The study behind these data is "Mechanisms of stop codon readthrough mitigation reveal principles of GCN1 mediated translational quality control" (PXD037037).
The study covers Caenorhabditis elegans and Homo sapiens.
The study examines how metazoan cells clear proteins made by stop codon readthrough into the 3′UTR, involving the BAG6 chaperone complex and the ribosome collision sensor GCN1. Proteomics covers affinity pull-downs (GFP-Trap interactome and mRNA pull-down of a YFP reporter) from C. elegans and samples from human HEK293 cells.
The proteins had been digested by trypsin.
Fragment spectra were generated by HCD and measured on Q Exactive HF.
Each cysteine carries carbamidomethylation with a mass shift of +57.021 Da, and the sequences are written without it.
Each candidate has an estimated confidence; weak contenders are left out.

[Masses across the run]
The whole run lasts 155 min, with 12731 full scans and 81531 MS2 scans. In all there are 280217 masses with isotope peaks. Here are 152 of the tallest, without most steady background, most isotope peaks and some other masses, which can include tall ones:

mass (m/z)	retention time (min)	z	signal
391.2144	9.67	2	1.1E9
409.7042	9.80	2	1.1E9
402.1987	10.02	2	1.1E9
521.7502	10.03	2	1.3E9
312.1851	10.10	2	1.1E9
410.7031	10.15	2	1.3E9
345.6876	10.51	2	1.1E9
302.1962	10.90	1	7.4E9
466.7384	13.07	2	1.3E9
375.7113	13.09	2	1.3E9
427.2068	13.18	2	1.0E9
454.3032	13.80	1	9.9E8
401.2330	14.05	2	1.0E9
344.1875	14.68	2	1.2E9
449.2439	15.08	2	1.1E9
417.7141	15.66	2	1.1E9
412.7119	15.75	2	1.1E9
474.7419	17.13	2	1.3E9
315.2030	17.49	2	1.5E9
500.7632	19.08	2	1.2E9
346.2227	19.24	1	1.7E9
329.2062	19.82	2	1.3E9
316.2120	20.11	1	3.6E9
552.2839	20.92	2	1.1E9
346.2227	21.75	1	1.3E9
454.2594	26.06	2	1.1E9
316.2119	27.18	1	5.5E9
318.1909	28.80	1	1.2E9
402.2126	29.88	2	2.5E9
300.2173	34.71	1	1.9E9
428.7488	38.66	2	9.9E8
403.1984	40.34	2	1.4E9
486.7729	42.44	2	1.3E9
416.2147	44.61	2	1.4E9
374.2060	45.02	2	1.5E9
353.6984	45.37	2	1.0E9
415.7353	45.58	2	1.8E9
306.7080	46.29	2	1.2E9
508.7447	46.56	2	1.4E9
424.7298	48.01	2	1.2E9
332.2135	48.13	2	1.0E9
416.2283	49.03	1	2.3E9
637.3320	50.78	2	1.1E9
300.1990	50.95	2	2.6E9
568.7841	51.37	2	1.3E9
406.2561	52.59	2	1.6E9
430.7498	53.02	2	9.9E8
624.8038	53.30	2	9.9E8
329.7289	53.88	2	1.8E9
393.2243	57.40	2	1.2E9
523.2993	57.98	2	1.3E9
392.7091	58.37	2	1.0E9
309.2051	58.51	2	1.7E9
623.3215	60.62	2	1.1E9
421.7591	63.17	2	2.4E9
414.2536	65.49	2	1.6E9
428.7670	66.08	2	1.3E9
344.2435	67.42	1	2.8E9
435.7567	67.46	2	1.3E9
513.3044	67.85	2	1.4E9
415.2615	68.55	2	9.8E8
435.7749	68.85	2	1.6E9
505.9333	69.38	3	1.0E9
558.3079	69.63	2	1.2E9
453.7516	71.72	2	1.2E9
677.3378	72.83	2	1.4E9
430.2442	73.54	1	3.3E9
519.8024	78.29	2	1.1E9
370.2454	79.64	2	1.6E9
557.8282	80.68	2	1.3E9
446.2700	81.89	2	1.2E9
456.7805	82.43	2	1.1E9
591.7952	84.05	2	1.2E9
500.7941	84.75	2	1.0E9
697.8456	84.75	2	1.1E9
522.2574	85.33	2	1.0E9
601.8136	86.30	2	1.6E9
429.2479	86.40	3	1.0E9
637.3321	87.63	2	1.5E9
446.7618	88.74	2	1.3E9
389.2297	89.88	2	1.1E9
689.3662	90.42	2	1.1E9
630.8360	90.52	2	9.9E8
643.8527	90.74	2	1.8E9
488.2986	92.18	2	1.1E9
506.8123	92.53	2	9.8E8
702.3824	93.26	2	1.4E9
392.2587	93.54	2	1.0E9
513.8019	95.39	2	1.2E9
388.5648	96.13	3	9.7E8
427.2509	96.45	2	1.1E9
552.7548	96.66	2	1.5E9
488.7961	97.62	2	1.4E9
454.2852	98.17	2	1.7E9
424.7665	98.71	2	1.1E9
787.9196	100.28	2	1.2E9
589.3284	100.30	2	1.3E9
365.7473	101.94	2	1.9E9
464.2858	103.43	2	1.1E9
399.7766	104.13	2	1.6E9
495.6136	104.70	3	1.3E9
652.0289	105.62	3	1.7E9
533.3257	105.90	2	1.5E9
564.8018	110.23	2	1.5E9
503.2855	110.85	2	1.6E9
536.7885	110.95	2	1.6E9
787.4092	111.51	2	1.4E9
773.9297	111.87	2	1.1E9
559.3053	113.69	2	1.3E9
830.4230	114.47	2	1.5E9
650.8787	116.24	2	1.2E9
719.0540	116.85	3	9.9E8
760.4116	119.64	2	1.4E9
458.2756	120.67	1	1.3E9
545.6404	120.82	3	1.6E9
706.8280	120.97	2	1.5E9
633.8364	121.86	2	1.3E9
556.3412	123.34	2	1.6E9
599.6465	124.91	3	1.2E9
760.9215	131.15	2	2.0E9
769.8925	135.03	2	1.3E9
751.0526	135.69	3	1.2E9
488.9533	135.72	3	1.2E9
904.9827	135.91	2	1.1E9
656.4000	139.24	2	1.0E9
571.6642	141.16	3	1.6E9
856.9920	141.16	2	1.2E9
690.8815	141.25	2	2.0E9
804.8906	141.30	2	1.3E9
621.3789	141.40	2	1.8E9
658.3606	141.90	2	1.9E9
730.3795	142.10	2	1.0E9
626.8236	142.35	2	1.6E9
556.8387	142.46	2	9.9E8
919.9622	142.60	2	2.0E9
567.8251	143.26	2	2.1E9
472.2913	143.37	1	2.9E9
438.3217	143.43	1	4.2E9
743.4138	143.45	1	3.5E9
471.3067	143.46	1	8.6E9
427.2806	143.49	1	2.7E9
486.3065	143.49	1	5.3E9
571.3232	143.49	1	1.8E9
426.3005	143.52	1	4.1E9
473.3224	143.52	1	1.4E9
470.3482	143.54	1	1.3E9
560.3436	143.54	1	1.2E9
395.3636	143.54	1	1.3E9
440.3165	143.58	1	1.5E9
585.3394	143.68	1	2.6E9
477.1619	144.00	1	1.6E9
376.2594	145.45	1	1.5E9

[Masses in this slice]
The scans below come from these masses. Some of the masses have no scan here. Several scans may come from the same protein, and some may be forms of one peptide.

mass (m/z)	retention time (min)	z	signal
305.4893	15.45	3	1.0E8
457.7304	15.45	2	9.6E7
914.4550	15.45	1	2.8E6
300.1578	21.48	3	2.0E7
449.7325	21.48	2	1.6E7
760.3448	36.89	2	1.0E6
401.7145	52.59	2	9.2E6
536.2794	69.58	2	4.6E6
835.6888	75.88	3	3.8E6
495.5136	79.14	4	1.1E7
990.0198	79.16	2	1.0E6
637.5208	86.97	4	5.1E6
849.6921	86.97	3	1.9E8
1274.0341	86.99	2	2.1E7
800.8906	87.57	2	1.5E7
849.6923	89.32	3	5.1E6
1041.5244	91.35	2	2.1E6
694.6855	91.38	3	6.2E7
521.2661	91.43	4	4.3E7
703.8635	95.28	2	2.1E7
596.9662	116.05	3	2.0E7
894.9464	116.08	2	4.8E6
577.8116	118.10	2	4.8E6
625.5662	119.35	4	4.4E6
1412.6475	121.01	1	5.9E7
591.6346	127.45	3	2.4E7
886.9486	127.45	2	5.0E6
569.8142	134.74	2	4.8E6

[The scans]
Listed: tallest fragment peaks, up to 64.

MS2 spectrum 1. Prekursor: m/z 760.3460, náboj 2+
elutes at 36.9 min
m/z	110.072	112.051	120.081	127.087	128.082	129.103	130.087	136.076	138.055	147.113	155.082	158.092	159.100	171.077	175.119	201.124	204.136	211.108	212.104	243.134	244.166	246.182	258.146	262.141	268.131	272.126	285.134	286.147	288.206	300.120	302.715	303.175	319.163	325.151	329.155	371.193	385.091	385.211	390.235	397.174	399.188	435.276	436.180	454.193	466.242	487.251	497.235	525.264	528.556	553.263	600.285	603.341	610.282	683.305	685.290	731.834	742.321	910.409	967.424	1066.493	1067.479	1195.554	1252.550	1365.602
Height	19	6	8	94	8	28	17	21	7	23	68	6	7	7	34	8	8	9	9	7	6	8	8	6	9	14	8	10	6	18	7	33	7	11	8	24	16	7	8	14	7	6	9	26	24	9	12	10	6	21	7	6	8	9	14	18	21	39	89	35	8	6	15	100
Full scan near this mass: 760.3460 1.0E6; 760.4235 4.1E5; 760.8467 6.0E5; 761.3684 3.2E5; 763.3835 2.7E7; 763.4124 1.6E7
Fragment assignments: -
Match: no reliable match

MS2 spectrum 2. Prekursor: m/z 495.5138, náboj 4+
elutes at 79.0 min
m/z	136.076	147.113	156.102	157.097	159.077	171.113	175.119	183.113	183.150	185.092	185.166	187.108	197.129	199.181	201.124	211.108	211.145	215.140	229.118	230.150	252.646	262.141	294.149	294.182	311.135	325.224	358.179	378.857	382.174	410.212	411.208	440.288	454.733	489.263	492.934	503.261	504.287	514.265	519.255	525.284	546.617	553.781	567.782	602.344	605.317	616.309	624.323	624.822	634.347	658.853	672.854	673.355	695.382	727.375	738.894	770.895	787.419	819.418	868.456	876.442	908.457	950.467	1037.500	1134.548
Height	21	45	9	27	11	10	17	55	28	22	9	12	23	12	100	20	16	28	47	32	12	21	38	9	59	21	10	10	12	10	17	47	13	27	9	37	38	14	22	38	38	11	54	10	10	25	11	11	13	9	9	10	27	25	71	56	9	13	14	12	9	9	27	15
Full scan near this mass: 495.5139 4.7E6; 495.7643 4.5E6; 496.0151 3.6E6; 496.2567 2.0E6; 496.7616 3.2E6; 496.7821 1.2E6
Fragment assignments:
ion	m/z
y1+	147.113
y2+	294.149
y4+	504.287
y4++	252.646
y10++	634.347
y12++	727.375
y13++	770.895
y13+++	514.265
y14++	819.418
y14+++	546.617
y14++++	410.212
b2+	229.118
y2-CH4SO+	230.150
y4-CH4SO+	440.288
y5-NH3+	616.309
y10-CH4SO++	602.344
y12-CH4SO++	695.382
y13-CH4SO++	738.894
y14-CH4SO++	787.419
b2-H2O+	211.108
b16-NH3++	908.457
a2+	201.124
PIM[Oxidation] internal	358.179
Match: EVLPSGELRVEHEPIM[Oxidation]K
Reliability: 99%
Close rivals: none close

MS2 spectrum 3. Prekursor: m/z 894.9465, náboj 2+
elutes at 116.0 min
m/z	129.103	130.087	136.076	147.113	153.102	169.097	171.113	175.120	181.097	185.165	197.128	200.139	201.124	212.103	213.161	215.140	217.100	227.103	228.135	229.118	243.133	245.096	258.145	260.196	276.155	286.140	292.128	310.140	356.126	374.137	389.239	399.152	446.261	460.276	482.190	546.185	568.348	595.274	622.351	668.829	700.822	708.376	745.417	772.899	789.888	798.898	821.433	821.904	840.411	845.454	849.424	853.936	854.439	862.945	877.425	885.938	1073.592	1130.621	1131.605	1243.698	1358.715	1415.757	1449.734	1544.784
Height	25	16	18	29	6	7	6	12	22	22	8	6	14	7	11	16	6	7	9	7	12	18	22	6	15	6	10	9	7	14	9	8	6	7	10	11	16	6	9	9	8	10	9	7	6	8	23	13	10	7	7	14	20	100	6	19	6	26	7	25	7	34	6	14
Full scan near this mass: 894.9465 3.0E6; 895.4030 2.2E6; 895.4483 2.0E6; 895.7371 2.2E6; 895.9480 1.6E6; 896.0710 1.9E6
Fragment assignments:
ion	m/z
y1+	147.113
y2+	276.155
y3+	389.239
y4+	460.276
y6+	745.417
y9+	1073.592
y10+	1130.621
y11+	1243.698
y11++	622.351
y12+	1358.715
y13+	1415.757
y13++	708.376
y14+	1544.784
y14++	772.899
y15++	821.433
b2+	245.096
b3+	374.137
b5+	546.185
b13++	700.822
y1-H2O+	129.103
y1-NH3+	130.087
y2-H2O+	258.145
b2-CH4SO+	181.097
b3-CH4SO+	310.140
b3-H2O+	356.126
b5-CH4SO+	482.190
b6-CH4SO+	595.274
b14-CH4SO+	1449.734
a2+	217.100
prec-CH4SO++	862.945
prec-H2O++	885.938
LG internal	171.113
TI-H2O internal	197.128
DL-CO internal	201.124
TI internal	215.140
PE internal	227.103
DL internal	229.118
LE internal	243.133
GDL internal	286.140
PEGD internal	399.152
Match: M[Oxidation]PEGDLGNTIREALEK
Reliability: 99%
Close rivals: none close

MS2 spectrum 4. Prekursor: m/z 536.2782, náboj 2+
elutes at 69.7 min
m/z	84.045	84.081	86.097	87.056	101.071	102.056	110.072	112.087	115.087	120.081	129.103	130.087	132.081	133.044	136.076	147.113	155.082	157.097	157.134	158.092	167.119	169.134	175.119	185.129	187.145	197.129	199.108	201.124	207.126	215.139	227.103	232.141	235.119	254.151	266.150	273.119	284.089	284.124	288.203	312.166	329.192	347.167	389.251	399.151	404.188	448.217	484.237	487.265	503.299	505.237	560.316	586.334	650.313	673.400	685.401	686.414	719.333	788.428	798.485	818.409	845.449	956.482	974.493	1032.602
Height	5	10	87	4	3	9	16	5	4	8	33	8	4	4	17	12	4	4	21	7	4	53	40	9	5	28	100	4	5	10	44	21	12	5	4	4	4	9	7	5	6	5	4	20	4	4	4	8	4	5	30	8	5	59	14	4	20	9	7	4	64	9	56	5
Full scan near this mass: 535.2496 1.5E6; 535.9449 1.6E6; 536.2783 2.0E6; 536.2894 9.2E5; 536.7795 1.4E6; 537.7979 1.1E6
Fragment assignments:
ion	m/z
y1+	175.119
y2+	288.203
y3+	389.251
y4+	503.299
y5+	560.316
y6+	673.400
y7+	788.428
y8+	845.449
y9+	974.493
b2+	227.103
b3+	284.124
b4+	399.151
y1-NH3+	158.092
y9-H2O+	956.482
a2+	199.108
TI-CO internal	187.145
TI-H2O internal	197.129
TI internal	215.139
GNT internal	273.119
Imm-E-H2O	84.045
Imm-L/I	86.097
Imm-N	87.056
Imm-E	102.056
Imm-R-NH3	112.087
Match: PEGDLGNTIR
Reliability: 99%
Close rivals: none close

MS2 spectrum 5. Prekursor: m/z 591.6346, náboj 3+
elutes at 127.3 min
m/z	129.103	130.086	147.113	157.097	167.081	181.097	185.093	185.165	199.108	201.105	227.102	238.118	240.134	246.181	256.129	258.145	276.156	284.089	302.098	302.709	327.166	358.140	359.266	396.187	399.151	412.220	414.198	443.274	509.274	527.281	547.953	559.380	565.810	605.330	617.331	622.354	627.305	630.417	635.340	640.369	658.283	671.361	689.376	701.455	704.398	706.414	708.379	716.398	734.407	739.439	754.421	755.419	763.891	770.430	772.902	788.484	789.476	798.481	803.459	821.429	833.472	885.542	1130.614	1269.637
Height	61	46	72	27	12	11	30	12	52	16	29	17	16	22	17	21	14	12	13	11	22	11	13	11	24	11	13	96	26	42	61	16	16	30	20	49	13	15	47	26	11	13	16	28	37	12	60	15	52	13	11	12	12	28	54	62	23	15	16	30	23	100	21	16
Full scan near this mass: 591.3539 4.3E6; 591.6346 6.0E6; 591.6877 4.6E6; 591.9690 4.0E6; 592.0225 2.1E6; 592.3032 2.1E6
Compared with scan 3, the neutral mass is about 16.00 Da lighter. Shared peaks include that scan's y1+, y2+, y10+, y11++, y13++, y14++ and y15++. Shifted by that mass: scan 3's b3+ to 358.140.
Fragment assignments:
ion	m/z
y1+	147.113
y2+	276.156
y10+	1130.614
y10++	565.810
y11++	622.354
y13++	708.379
y14++	772.902
y15++	821.429
y15+++	547.953
b3+	358.140
y1-H2O+	129.103
y1-NH3+	130.086
y2-H2O+	258.145
y12-NH3++	671.361
y14-H2O++	763.891
a2+	201.105
EGD-H2O internal	284.089
EGD internal	302.098
PEGD internal	399.151
Match: MPEGDLGNTIREALEK
Reliability: 90%
Close rivals: none close

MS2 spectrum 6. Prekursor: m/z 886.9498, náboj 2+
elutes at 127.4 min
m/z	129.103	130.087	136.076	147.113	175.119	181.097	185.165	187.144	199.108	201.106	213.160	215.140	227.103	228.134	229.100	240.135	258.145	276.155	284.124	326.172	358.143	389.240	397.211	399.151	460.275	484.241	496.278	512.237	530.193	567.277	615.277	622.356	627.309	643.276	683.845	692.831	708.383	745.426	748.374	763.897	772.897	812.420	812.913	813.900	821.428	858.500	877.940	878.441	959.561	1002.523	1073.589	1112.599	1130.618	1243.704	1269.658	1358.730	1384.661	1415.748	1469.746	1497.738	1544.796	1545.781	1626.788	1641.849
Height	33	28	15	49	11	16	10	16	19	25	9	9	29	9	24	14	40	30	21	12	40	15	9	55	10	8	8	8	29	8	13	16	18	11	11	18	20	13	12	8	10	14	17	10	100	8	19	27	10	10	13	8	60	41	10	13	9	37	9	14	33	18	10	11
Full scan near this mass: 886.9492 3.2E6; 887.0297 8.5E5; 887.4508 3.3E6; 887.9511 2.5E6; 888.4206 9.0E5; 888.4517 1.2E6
The same neutral mass as scan 5, in a different charge state and at about the same time. The peaks in common include scan 5's b3+, y1+, y2+, y10+, y11++, y13++, y14++ and y15++.
Fragment assignments:
ion	m/z
y1+	147.113
y2+	276.155
y3+	389.240
y4+	460.275
y6+	745.426
y7+	858.500
y8+	959.561
y9+	1073.589
y10+	1130.618
y11+	1243.704
y11++	622.356
y12+	1358.730
y13+	1415.748
y13++	708.383
y14+	1544.796
y14++	772.897
y15+	1641.849
y15++	821.428
b2+	229.100
b3+	358.143
b5+	530.193
b6+	643.276
b13+	1384.661
b13++	692.831
b14+	1497.738
b15+	1626.788
b15++	813.900
y1-H2O+	129.103
y1-NH3+	130.087
y2-H2O+	258.145
y10-H2O+	1112.599
y14-H2O++	763.897
y15-H2O++	812.420
y15-NH3++	812.913
a2+	201.106
a14+	1469.746
prec-H2O++	877.940
prec-NH3++	878.441
TI-CO internal	187.144
PE-CO internal	199.108
TI internal	215.140
PE internal	227.103
PEG internal	284.124
PEGD internal	399.151
PEGDL internal	512.237
Match: MPEGDLGNTIREALEK
Reliability: 99%
Close rivals: none close

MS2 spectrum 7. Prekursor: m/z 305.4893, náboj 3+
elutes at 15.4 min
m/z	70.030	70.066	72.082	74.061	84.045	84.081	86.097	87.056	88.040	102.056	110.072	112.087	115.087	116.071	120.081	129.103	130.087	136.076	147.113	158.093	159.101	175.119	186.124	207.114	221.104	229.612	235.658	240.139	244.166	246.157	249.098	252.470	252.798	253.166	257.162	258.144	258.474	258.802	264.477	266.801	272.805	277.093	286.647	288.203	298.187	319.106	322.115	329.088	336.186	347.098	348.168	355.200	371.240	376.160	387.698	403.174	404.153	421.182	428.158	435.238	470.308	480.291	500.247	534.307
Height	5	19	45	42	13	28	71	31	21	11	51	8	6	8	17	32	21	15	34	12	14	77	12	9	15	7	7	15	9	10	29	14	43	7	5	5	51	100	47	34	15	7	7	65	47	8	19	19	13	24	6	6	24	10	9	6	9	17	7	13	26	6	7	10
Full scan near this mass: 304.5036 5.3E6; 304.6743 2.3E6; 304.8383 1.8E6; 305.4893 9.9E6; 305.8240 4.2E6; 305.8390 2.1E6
Fragment assignments:
ion	m/z
y1+	175.119
y2+	288.203
y3+	435.238
y4+	534.307
y5++	336.186
y1-NH3+	158.093
y3-CH4SO+	371.240
y4-CH4SO+	470.308
a1+	87.056
Imm-V	72.082
Imm-E-H2O	84.045
Imm-L/I	86.097
Imm-E	102.056
Imm-H	110.072
Imm-R-NH3	112.087
Match: NEHVM[Oxidation]IR
Reliability: 99%
Close rivals: none close

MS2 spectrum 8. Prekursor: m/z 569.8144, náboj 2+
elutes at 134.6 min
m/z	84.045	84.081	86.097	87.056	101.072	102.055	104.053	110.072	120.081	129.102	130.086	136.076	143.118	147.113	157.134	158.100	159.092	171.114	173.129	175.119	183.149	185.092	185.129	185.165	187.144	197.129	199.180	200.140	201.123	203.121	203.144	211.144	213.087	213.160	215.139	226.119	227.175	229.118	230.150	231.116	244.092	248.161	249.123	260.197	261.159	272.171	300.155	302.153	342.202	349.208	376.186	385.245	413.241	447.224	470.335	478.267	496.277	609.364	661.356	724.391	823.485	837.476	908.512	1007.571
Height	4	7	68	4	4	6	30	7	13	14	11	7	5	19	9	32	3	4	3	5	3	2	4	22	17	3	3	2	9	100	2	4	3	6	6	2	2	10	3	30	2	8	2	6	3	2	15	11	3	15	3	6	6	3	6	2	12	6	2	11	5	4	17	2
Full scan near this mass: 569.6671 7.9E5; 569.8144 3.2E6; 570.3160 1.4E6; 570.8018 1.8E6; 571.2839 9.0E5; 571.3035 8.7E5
Fragment assignments:
ion	m/z
y1+	147.113
y2+	248.161
y3+	349.208
y4+	496.277
y5+	609.364
y6+	724.391
y7+	837.476
y8+	908.512
y9+	1007.571
b2+	231.116
b3+	302.153
y1-H2O+	129.102
y1-NH3+	130.086
y2-H2O+	230.150
y4-H2O+	478.267
a2+	203.121
VA-CO internal	143.118
AI-CO internal	157.134
VA internal	171.114
AI internal	185.129
ID-CO internal	201.123
ID internal	229.118
FT internal	249.123
IF internal	261.159
AID internal	300.155
IDI internal	342.202
DIF internal	376.186
AIDI internal	413.241
Imm-K-NH3	84.081
Imm-L/I	86.097
Imm-M	104.053
Imm-F	120.081
Match: MVAIDIFTTK
Reliability: 99%
Close rivals: none close

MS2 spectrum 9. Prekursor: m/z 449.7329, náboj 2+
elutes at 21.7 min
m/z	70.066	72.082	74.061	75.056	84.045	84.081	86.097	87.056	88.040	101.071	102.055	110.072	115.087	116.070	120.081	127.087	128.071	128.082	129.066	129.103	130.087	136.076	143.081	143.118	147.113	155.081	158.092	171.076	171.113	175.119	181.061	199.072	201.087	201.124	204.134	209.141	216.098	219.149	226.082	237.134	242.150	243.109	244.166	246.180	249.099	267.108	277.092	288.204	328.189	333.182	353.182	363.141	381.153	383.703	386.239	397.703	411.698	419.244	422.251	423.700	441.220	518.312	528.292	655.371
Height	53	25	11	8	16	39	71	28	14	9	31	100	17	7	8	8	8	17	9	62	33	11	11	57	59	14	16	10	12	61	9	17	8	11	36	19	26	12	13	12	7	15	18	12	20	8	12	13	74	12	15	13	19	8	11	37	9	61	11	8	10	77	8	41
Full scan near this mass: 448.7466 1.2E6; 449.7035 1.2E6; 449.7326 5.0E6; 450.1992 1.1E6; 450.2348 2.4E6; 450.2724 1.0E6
Against scan 7, the neutral mass is about 15.99 Da lighter. Shared peaks include scan 7's y1+ and y2+. Moved by the same mass, divided by the ion's charge: scan 7's y3+ to 419.244, y4+ to 518.312, y5++ to 328.189.
Fragment assignments:
ion	m/z
y1+	175.119
y2+	288.204
y3+	419.244
y4+	518.312
y5+	655.371
y5++	328.189
b3+	381.153
y1-NH3+	158.092
y6-H2O++	383.703
b2-H2O+	226.082
b3-H2O+	363.141
a1+	87.056
a2+	216.098
prec-NH3++	441.220
HV-CO internal	209.141
HV internal	237.134
EH-H2O internal	249.099
EH internal	267.108
Imm-V	72.082
Imm-E-H2O	84.045
Imm-L/I	86.097
Imm-E	102.055
Imm-H	110.072
Match: NEHVMIR
Reliability: 99%
Close rivals: none close

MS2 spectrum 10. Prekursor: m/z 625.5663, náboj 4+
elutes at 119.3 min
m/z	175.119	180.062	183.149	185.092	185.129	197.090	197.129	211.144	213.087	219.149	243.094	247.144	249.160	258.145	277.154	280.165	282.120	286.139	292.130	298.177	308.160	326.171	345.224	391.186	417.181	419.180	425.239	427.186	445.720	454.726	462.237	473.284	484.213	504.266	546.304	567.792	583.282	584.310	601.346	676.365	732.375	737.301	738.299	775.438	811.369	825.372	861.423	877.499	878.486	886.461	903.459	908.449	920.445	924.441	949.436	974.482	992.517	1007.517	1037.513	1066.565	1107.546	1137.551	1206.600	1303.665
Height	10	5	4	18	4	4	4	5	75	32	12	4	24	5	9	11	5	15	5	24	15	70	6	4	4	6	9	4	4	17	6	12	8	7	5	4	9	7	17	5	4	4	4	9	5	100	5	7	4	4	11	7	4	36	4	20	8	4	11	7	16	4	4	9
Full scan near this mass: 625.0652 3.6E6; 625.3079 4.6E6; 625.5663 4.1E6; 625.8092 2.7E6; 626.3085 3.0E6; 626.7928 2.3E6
Fragment assignments: -
Match: no peptide assigned

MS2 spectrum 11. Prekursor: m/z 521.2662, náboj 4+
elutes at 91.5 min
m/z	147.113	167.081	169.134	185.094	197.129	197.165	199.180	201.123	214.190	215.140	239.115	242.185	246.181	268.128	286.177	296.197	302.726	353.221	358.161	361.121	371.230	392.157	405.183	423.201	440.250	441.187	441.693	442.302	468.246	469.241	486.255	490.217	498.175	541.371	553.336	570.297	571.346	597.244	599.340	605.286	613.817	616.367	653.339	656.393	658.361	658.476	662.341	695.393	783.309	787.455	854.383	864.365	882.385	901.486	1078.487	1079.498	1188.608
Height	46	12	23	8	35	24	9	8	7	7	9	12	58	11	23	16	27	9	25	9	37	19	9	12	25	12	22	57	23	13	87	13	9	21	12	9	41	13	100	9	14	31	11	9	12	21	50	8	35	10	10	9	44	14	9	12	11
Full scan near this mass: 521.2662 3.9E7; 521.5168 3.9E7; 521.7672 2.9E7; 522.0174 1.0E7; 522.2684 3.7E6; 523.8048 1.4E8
Fragment assignments:
ion	m/z
y1+	147.113
y2+	246.181
y4+	442.302
y5+	541.371
y6+	656.393
y8+	901.486
y10++	570.297
y11++	613.817
y12++	662.341
b2+	242.185
b3+	371.230
b4+	486.255
b5+	599.340
y12-H2O++	653.339
b3-H2O+	353.221
b4-H2O+	468.246
a2+	214.190
a5+	571.346
VP-CO internal	169.134
VP internal	197.129
TH internal	239.115
VPV internal	296.197
LED internal	358.161
NMD internal	361.121
PSTH internal	423.201
HNMD internal	498.175
Match: KLEDICPSTHNMDVPVVK
Reliability: 99%
Close rivals: none close

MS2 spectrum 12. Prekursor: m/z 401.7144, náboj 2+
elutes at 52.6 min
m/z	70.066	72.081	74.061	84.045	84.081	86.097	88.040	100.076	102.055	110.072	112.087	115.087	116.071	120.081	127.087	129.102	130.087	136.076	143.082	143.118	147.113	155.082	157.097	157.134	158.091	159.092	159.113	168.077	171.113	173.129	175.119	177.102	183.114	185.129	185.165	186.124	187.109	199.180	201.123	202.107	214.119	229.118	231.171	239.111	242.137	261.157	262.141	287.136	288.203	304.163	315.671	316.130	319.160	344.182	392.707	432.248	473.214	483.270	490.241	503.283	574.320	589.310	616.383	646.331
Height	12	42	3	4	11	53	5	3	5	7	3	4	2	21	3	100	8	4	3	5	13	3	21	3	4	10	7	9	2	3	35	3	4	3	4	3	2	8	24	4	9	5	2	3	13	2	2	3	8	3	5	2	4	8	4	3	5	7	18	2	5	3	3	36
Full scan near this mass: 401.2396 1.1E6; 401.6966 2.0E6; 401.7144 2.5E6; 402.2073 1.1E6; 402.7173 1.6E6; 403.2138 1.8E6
Fragment assignments:
ion	m/z
y1+	175.119
y2+	304.163
y3+	490.241
y4+	589.310
y5+	646.331
b2+	157.097
b3+	214.119
y1-NH3+	158.091
y2-NH3+	287.136
y3-NH3+	473.214
a2+	129.102
a3+	186.124
prec-H2O++	392.707
WE internal	316.130
Imm-V	72.081
Imm-E-H2O	84.045
Imm-E	102.055
Imm-R-NH3	112.087
Imm-W	159.092
Match: GVGVWER
Reliability: 80%
Close rivals: none close

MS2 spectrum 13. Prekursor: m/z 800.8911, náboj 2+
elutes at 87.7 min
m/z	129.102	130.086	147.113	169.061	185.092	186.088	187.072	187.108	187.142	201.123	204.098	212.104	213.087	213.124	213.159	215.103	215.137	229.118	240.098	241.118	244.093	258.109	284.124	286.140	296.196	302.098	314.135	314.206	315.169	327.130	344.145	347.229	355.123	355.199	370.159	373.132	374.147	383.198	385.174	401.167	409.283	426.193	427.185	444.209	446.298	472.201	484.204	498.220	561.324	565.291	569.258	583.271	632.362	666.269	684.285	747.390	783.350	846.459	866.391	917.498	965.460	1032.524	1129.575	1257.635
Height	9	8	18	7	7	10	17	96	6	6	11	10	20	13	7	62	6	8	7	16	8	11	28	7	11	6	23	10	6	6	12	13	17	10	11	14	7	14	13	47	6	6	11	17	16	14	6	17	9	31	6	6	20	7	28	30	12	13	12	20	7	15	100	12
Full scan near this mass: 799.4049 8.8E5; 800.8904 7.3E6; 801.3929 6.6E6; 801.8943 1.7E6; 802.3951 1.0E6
Fragment assignments:
ion	m/z
y1+	147.113
y3+	347.229
y4+	446.298
y5+	561.324
y6+	632.362
y7+	747.390
y8+	846.459
y9+	917.498
y10+	1032.524
y11+	1129.575
y11++	565.291
y13+	1257.635
b2+	215.103
b3+	344.145
b4+	401.167
b5+	472.201
b6+	569.258
b7+	684.285
y1-H2O+	129.102
y1-NH3+	130.086
b7-H2O+	666.269
a2+	187.108
a5+	444.209
EG-H2O internal	169.061
PD-CO internal	185.092
EG internal	187.072
VT internal	201.123
PD internal	213.087
VE internal	229.118
EGA-H2O internal	240.098
EGA internal	258.109
APD internal	284.124
VEG internal	286.140
DAD internal	302.098
PDAVD internal	498.220
Match: DVEGAPDAVDADVTVK
Reliability: 99%
Close rivals: none close

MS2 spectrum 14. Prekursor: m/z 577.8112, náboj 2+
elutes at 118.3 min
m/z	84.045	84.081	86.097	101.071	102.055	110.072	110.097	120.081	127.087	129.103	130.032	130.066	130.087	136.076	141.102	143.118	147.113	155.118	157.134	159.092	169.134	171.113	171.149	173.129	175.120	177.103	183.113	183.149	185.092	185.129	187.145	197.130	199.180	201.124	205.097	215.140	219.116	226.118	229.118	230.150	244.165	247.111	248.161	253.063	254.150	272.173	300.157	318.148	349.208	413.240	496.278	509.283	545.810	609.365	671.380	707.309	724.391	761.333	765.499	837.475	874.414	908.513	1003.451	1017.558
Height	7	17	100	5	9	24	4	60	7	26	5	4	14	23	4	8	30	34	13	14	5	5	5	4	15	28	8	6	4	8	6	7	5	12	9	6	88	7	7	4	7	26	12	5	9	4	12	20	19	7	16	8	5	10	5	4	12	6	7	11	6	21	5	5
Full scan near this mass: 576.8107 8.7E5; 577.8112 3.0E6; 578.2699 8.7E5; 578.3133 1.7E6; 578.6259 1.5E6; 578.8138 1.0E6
Against scan 8, the neutral mass is about 15.99 Da heavier. The peaks in common include that scan's y1+, y2+, y3+, y4+, y5+, y6+, y7+ and y8+. Shifted by that mass: scan 8's b2+ to 247.111, b3+ to 318.148.
Fragment assignments:
ion	m/z
y1+	147.113
y2+	248.161
y3+	349.208
y4+	496.278
y5+	609.365
y6+	724.391
y7+	837.475
y8+	908.513
b2+	247.111
b3+	318.148
y1-H2O+	129.103
y1-NH3+	130.087
y2-H2O+	230.150
b2-CH4SO+	183.113
b3-CH4SO+	254.150
a2+	219.116
prec-CH4SO++	545.810
VA-CO internal	143.118
AI-CO internal	157.134
VA internal	171.113
AI internal	185.129
ID-CO internal	201.124
ID internal	229.118
AID internal	300.157
AIDI internal	413.240
Imm-K-NH3	84.081
Imm-L/I	86.097
Imm-F	120.081
Match: M[Oxidation]VAIDIFTTK
Reliability: 99%
Close rivals: none close

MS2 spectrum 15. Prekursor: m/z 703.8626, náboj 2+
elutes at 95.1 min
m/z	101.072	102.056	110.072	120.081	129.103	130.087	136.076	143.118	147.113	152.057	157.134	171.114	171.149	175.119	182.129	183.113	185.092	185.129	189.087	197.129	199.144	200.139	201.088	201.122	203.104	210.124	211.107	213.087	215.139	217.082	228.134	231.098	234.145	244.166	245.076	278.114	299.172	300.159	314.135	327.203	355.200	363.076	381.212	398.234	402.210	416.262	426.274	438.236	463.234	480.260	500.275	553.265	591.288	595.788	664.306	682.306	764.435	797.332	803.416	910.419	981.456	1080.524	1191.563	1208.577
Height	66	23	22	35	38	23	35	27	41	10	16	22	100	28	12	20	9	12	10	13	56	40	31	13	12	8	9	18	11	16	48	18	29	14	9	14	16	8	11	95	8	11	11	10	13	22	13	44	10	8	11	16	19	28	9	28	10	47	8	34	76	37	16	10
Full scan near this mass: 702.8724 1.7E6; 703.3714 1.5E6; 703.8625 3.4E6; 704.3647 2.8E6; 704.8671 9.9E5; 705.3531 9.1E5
Fragment assignments:
ion	m/z
y1+	175.119
y9+	910.419
y10+	981.456
y11+	1080.524
b3+	327.203
b4+	426.274
Imm-E	102.056
Imm-H	110.072
Match: NVIVAPGNGGHSER
Reliability: 45%
Close rivals: NIVVAPGNGGHSER (5%)
The peaks leave doubt about the order of one residue pair.

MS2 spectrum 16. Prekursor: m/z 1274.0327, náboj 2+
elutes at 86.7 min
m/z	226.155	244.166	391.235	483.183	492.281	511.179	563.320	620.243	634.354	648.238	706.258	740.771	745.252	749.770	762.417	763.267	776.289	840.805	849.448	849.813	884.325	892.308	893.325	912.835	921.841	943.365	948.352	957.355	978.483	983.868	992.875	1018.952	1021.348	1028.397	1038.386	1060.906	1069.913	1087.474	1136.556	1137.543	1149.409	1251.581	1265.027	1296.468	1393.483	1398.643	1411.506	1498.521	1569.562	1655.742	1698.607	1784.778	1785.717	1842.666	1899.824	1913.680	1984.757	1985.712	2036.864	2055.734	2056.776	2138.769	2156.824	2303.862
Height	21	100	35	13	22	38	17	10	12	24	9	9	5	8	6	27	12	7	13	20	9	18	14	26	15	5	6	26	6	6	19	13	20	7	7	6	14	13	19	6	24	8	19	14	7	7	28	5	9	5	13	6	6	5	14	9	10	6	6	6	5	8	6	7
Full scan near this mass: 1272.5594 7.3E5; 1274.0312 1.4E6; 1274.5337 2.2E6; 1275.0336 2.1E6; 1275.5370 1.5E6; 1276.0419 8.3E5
Fragment assignments:
ion	m/z
y2+	244.166
y3+	391.235
y4+	492.281
y5+	563.320
y6+	634.354
y8+	762.417
y9+	849.448
y10+	978.483
y12+	1136.556
y13+	1251.581
y14+	1398.643
y16+	1655.742
y17+	1784.778
y18+	1899.824
y19+	2036.864
y19++	1018.952
y20++	1087.474
b4+	511.179
b5+	648.238
b6+	763.267
b7+	892.308
b8+	1021.348
b9+	1149.409
b10+	1296.468
b11+	1411.506
b11++	706.258
b12+	1498.521
b12++	749.770
b13+	1569.562
b14+	1698.607
b14++	849.813
b15++	893.325
b16+	1842.666
b16++	921.841
b17+	1913.680
b17++	957.355
b18+	1984.757
b18++	992.875
b19++	1028.397
b20+	2156.824
b21+	2303.862
y2-H2O+	226.155
b6-H2O+	745.252
b11-H2O+	1393.483
b12-H2O++	740.771
b13-H2O++	776.289
b14-H2O++	840.805
b15-H2O++	884.325
b16-H2O++	912.835
b17-H2O++	948.352
b18-H2O++	983.868
b20-H2O++	1069.913
a4+	483.183
a5+	620.243
prec-H2O++	1265.027
Match: [Acetyl]-SEDHHDEEQFDSAESGAAATFPK
Reliability: 99%
Close rivals: none close

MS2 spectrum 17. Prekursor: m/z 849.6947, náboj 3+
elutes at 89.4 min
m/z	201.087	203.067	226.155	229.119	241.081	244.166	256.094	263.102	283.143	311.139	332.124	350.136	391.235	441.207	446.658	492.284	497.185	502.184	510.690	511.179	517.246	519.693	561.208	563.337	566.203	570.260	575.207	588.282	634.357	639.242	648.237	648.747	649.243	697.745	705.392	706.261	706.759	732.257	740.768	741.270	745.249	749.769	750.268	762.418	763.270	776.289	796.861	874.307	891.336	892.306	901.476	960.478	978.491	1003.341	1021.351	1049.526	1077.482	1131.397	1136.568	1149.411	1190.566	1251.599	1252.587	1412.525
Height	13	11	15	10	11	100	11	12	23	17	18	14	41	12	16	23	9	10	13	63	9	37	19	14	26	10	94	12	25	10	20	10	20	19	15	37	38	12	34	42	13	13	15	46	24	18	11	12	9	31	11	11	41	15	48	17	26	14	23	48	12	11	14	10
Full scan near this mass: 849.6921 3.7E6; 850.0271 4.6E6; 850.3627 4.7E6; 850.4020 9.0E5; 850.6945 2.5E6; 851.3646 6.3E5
The same neutral mass as scan 16, in a different charge state, but 3 min later. The peaks in common include that scan's y2+, y3+, y4+, y6+, y8+, y10+, y12+ and y13+.
Fragment assignments:
ion	m/z
y2+	244.166
y3+	391.235
y4+	492.284
y6+	634.357
y7+	705.392
y8+	762.418
y10+	978.491
y11+	1049.526
y12+	1136.568
y13+	1251.599
b4+	511.179
b4++	256.094
b5+	648.237
b6+	763.270
b7+	892.306
b7++	446.658
b8+	1021.351
b9+	1149.411
b9++	575.207
b10++	648.747
b11++	706.261
b12++	749.769
y2-H2O+	226.155
y10-H2O+	960.478
b2-H2O+	241.081
b6-H2O+	745.249
b7-H2O+	874.307
b8-H2O+	1003.341
b9-H2O+	1131.397
b9-H2O++	566.203
b11-NH3++	697.745
b12-H2O++	740.768
b12-NH3++	741.270
b13-H2O++	776.289
AE internal	201.087
DS internal	203.067
FD internal	263.102
FDS-H2O internal	332.124
FDS internal	350.136
b11++ isotope	706.759
b12++ isotope	750.268
Match: [Acetyl]-SEDHHDEEQFDSAESGAAATFPK
Reliability: 99%
Close rivals: none close

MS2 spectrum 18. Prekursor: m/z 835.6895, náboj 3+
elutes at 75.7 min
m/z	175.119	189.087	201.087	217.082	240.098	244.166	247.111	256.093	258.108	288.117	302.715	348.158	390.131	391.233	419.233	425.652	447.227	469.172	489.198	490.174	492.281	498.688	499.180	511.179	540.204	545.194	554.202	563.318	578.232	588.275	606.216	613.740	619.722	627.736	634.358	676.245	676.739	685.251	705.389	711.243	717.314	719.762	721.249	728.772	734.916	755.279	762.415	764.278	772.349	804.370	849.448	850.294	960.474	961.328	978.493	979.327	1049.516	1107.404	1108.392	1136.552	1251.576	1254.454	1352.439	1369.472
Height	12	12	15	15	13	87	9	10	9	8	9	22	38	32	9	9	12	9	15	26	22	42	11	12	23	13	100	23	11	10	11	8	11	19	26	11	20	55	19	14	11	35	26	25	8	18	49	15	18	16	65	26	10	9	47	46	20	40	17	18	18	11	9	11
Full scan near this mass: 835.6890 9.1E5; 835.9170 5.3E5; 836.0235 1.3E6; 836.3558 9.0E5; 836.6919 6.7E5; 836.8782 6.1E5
Relative to scan 16, the neutral mass is about 42.00 Da lighter. Recurring here: that scan's y4+, y5+, y6+, y8+, y9+, y10+, y12+ and y13+. Moved by the same mass: scan 16's b4+ to 469.172, b6+ to 721.249, b7+ to 850.294, b8+ to 979.327, b9+ to 1107.404.
Fragment assignments:
ion	m/z
y2+	244.166
y3+	391.233
y4+	492.281
y5+	563.318
y6+	634.358
y7+	705.389
y8+	762.415
y9+	849.448
y10+	978.493
y11+	1049.516
y12+	1136.552
y13+	1251.576
b2+	217.082
b4+	469.172
b5+	606.216
b6+	721.249
b7+	850.294
b7++	425.652
b8+	979.327
b8++	490.174
b9+	1107.404
b9++	554.202
b10+	1254.454
b10++	627.736
b11+	1369.472
b11++	685.251
b12++	728.772
b13++	764.278
y10-H2O+	960.474
b8-H2O+	961.328
b9-H2O++	545.194
b11-NH3+	1352.439
b11-H2O++	676.245
b11-NH3++	676.739
b12-H2O++	719.762
b13-H2O++	755.279
a2+	189.087
a5+	578.232
AE internal	201.087
EQ-H2O internal	240.098
EQ internal	258.108
SAE internal	288.117
HDEE internal	511.179
Match: SEDHHDEEQFDSAESGAAATFPK
Reliability: 99%
Close rivals: none close

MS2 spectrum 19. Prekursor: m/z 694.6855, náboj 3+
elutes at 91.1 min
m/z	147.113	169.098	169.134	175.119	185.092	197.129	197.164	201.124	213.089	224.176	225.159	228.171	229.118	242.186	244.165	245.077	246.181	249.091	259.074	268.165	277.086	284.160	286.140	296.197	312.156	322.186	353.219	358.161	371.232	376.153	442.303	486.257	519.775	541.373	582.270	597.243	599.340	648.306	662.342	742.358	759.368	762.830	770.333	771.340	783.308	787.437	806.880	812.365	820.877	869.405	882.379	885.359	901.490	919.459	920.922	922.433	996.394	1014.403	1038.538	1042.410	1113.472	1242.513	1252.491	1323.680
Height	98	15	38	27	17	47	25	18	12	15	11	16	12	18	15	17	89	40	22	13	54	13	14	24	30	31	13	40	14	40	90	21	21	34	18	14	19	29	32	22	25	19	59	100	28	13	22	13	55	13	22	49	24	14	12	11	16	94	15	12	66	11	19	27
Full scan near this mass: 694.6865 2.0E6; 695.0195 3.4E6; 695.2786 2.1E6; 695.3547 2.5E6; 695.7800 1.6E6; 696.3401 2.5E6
The same neutral mass as scan 11, in a different charge state and at about the same time. Recurring here: scan 11's b4+, b5+, y1+, y2+, y4+, y5+, y8+ and y12++.
Fragment assignments:
ion	m/z
y1+	147.113
y2+	246.181
y4+	442.303
y5+	541.373
y7+	787.437
y8+	901.490
y9+	1038.538
y9++	519.775
y12+	1323.680
y12++	662.342
y13++	742.358
y16++	920.922
b2+	242.186
b3+	371.232
b4+	486.257
b5+	599.340
b6+	759.368
b11++	648.306
b13++	771.340
b14++	820.877
b15++	869.405
y2-H2O+	228.171
b2-H2O+	224.176
b2-NH3+	225.159
b3-H2O+	353.219
b13-NH3++	762.830
b14-NH3++	812.365
VP-CO internal	169.134
PS internal	185.092
VP internal	197.129
DI-CO internal	201.124
DI internal	229.118
ED internal	245.077
PST internal	286.140
VPV internal	296.197
DVP internal	312.156
LED internal	358.161
Match: KLEDICPSTHNMDVPVVK
Reliability: 99%
Close rivals: none close

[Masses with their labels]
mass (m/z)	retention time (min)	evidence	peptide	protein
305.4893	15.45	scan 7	NEHVM[Oxidation]IR	iff-1
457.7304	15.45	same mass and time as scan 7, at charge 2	NEHVM[Oxidation]IR	iff-1
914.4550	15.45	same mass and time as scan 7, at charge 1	NEHVM[Oxidation]IR	iff-1
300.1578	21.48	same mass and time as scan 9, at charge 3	NEHVMIR	iff-1
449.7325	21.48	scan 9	NEHVMIR	iff-1
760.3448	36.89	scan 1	unknown	-
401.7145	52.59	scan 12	GVGVWER (uncertain)	Mitochondrial import inner membrane translocase subunit Tim21 (O62198), if the peptide is right
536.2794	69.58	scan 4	PEGDLGNTIR	iff-1
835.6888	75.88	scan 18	SEDHHDEEQFDSAESGAAATFPK	iff-1
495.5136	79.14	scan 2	EVLPSGELRVEHEPIM[Oxidation]K	Mitochondrial import inner membrane translocase subunit Tim21 (O62198)
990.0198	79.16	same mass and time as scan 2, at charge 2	EVLPSGELRVEHEPIM[Oxidation]K	Mitochondrial import inner membrane translocase subunit Tim21 (O62198)
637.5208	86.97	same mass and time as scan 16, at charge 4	[Acetyl]-SEDHHDEEQFDSAESGAAATFPK	iff-1
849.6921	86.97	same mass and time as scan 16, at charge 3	[Acetyl]-SEDHHDEEQFDSAESGAAATFPK	iff-1
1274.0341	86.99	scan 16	[Acetyl]-SEDHHDEEQFDSAESGAAATFPK	iff-1
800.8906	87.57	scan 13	DVEGAPDAVDADVTVK	Mitochondrial import inner membrane translocase subunit Tim21 (O62198)
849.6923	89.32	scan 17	[Acetyl]-SEDHHDEEQFDSAESGAAATFPK	iff-1
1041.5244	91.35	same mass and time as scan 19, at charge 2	KLEDICPSTHNMDVPVVK	iff-1 (or a close relative)
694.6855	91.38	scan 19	KLEDICPSTHNMDVPVVK	iff-1 (or a close relative)
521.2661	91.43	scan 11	KLEDICPSTHNMDVPVVK	iff-1 (or a close relative)
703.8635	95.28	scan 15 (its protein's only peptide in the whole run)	NVIVAPGNGGHSER (only a guess)	Trifunctional purine biosynthetic protein adenosine-3 (Q20143), if the peptide is right (rests on one peptide)
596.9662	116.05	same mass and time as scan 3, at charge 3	M[Oxidation]PEGDLGNTIREALEK	iff-1
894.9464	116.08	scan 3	M[Oxidation]PEGDLGNTIREALEK	iff-1
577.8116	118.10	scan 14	M[Oxidation]VAIDIFTTK	iff-1
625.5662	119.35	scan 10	unknown	-
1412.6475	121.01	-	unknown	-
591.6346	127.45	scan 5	MPEGDLGNTIREALEK	iff-1
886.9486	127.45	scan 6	MPEGDLGNTIREALEK	iff-1
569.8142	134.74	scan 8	MVAIDIFTTK	iff-1

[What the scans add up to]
- Scans 2 and 13: 2 peptides of Mitochondrial import inner membrane translocase subunit Tim21 (CELE_F32A11.1, O62198). These scans cover residues 89-105 and 155-170 of its 319 residues. Scan 12 may belong here too.
- Scans 3, 4, 5, 6, 7, 8, 9, 11, 14, 16, 17, 18 and 19: 6 peptides of Eukaryotic translation initiation factor 5A-1 (iff-1, P34563). These scans cover residues 2-24, 32-38, 62-89 and 119-134 of its 161 residues. 1 of the peptides could also come from a close relative.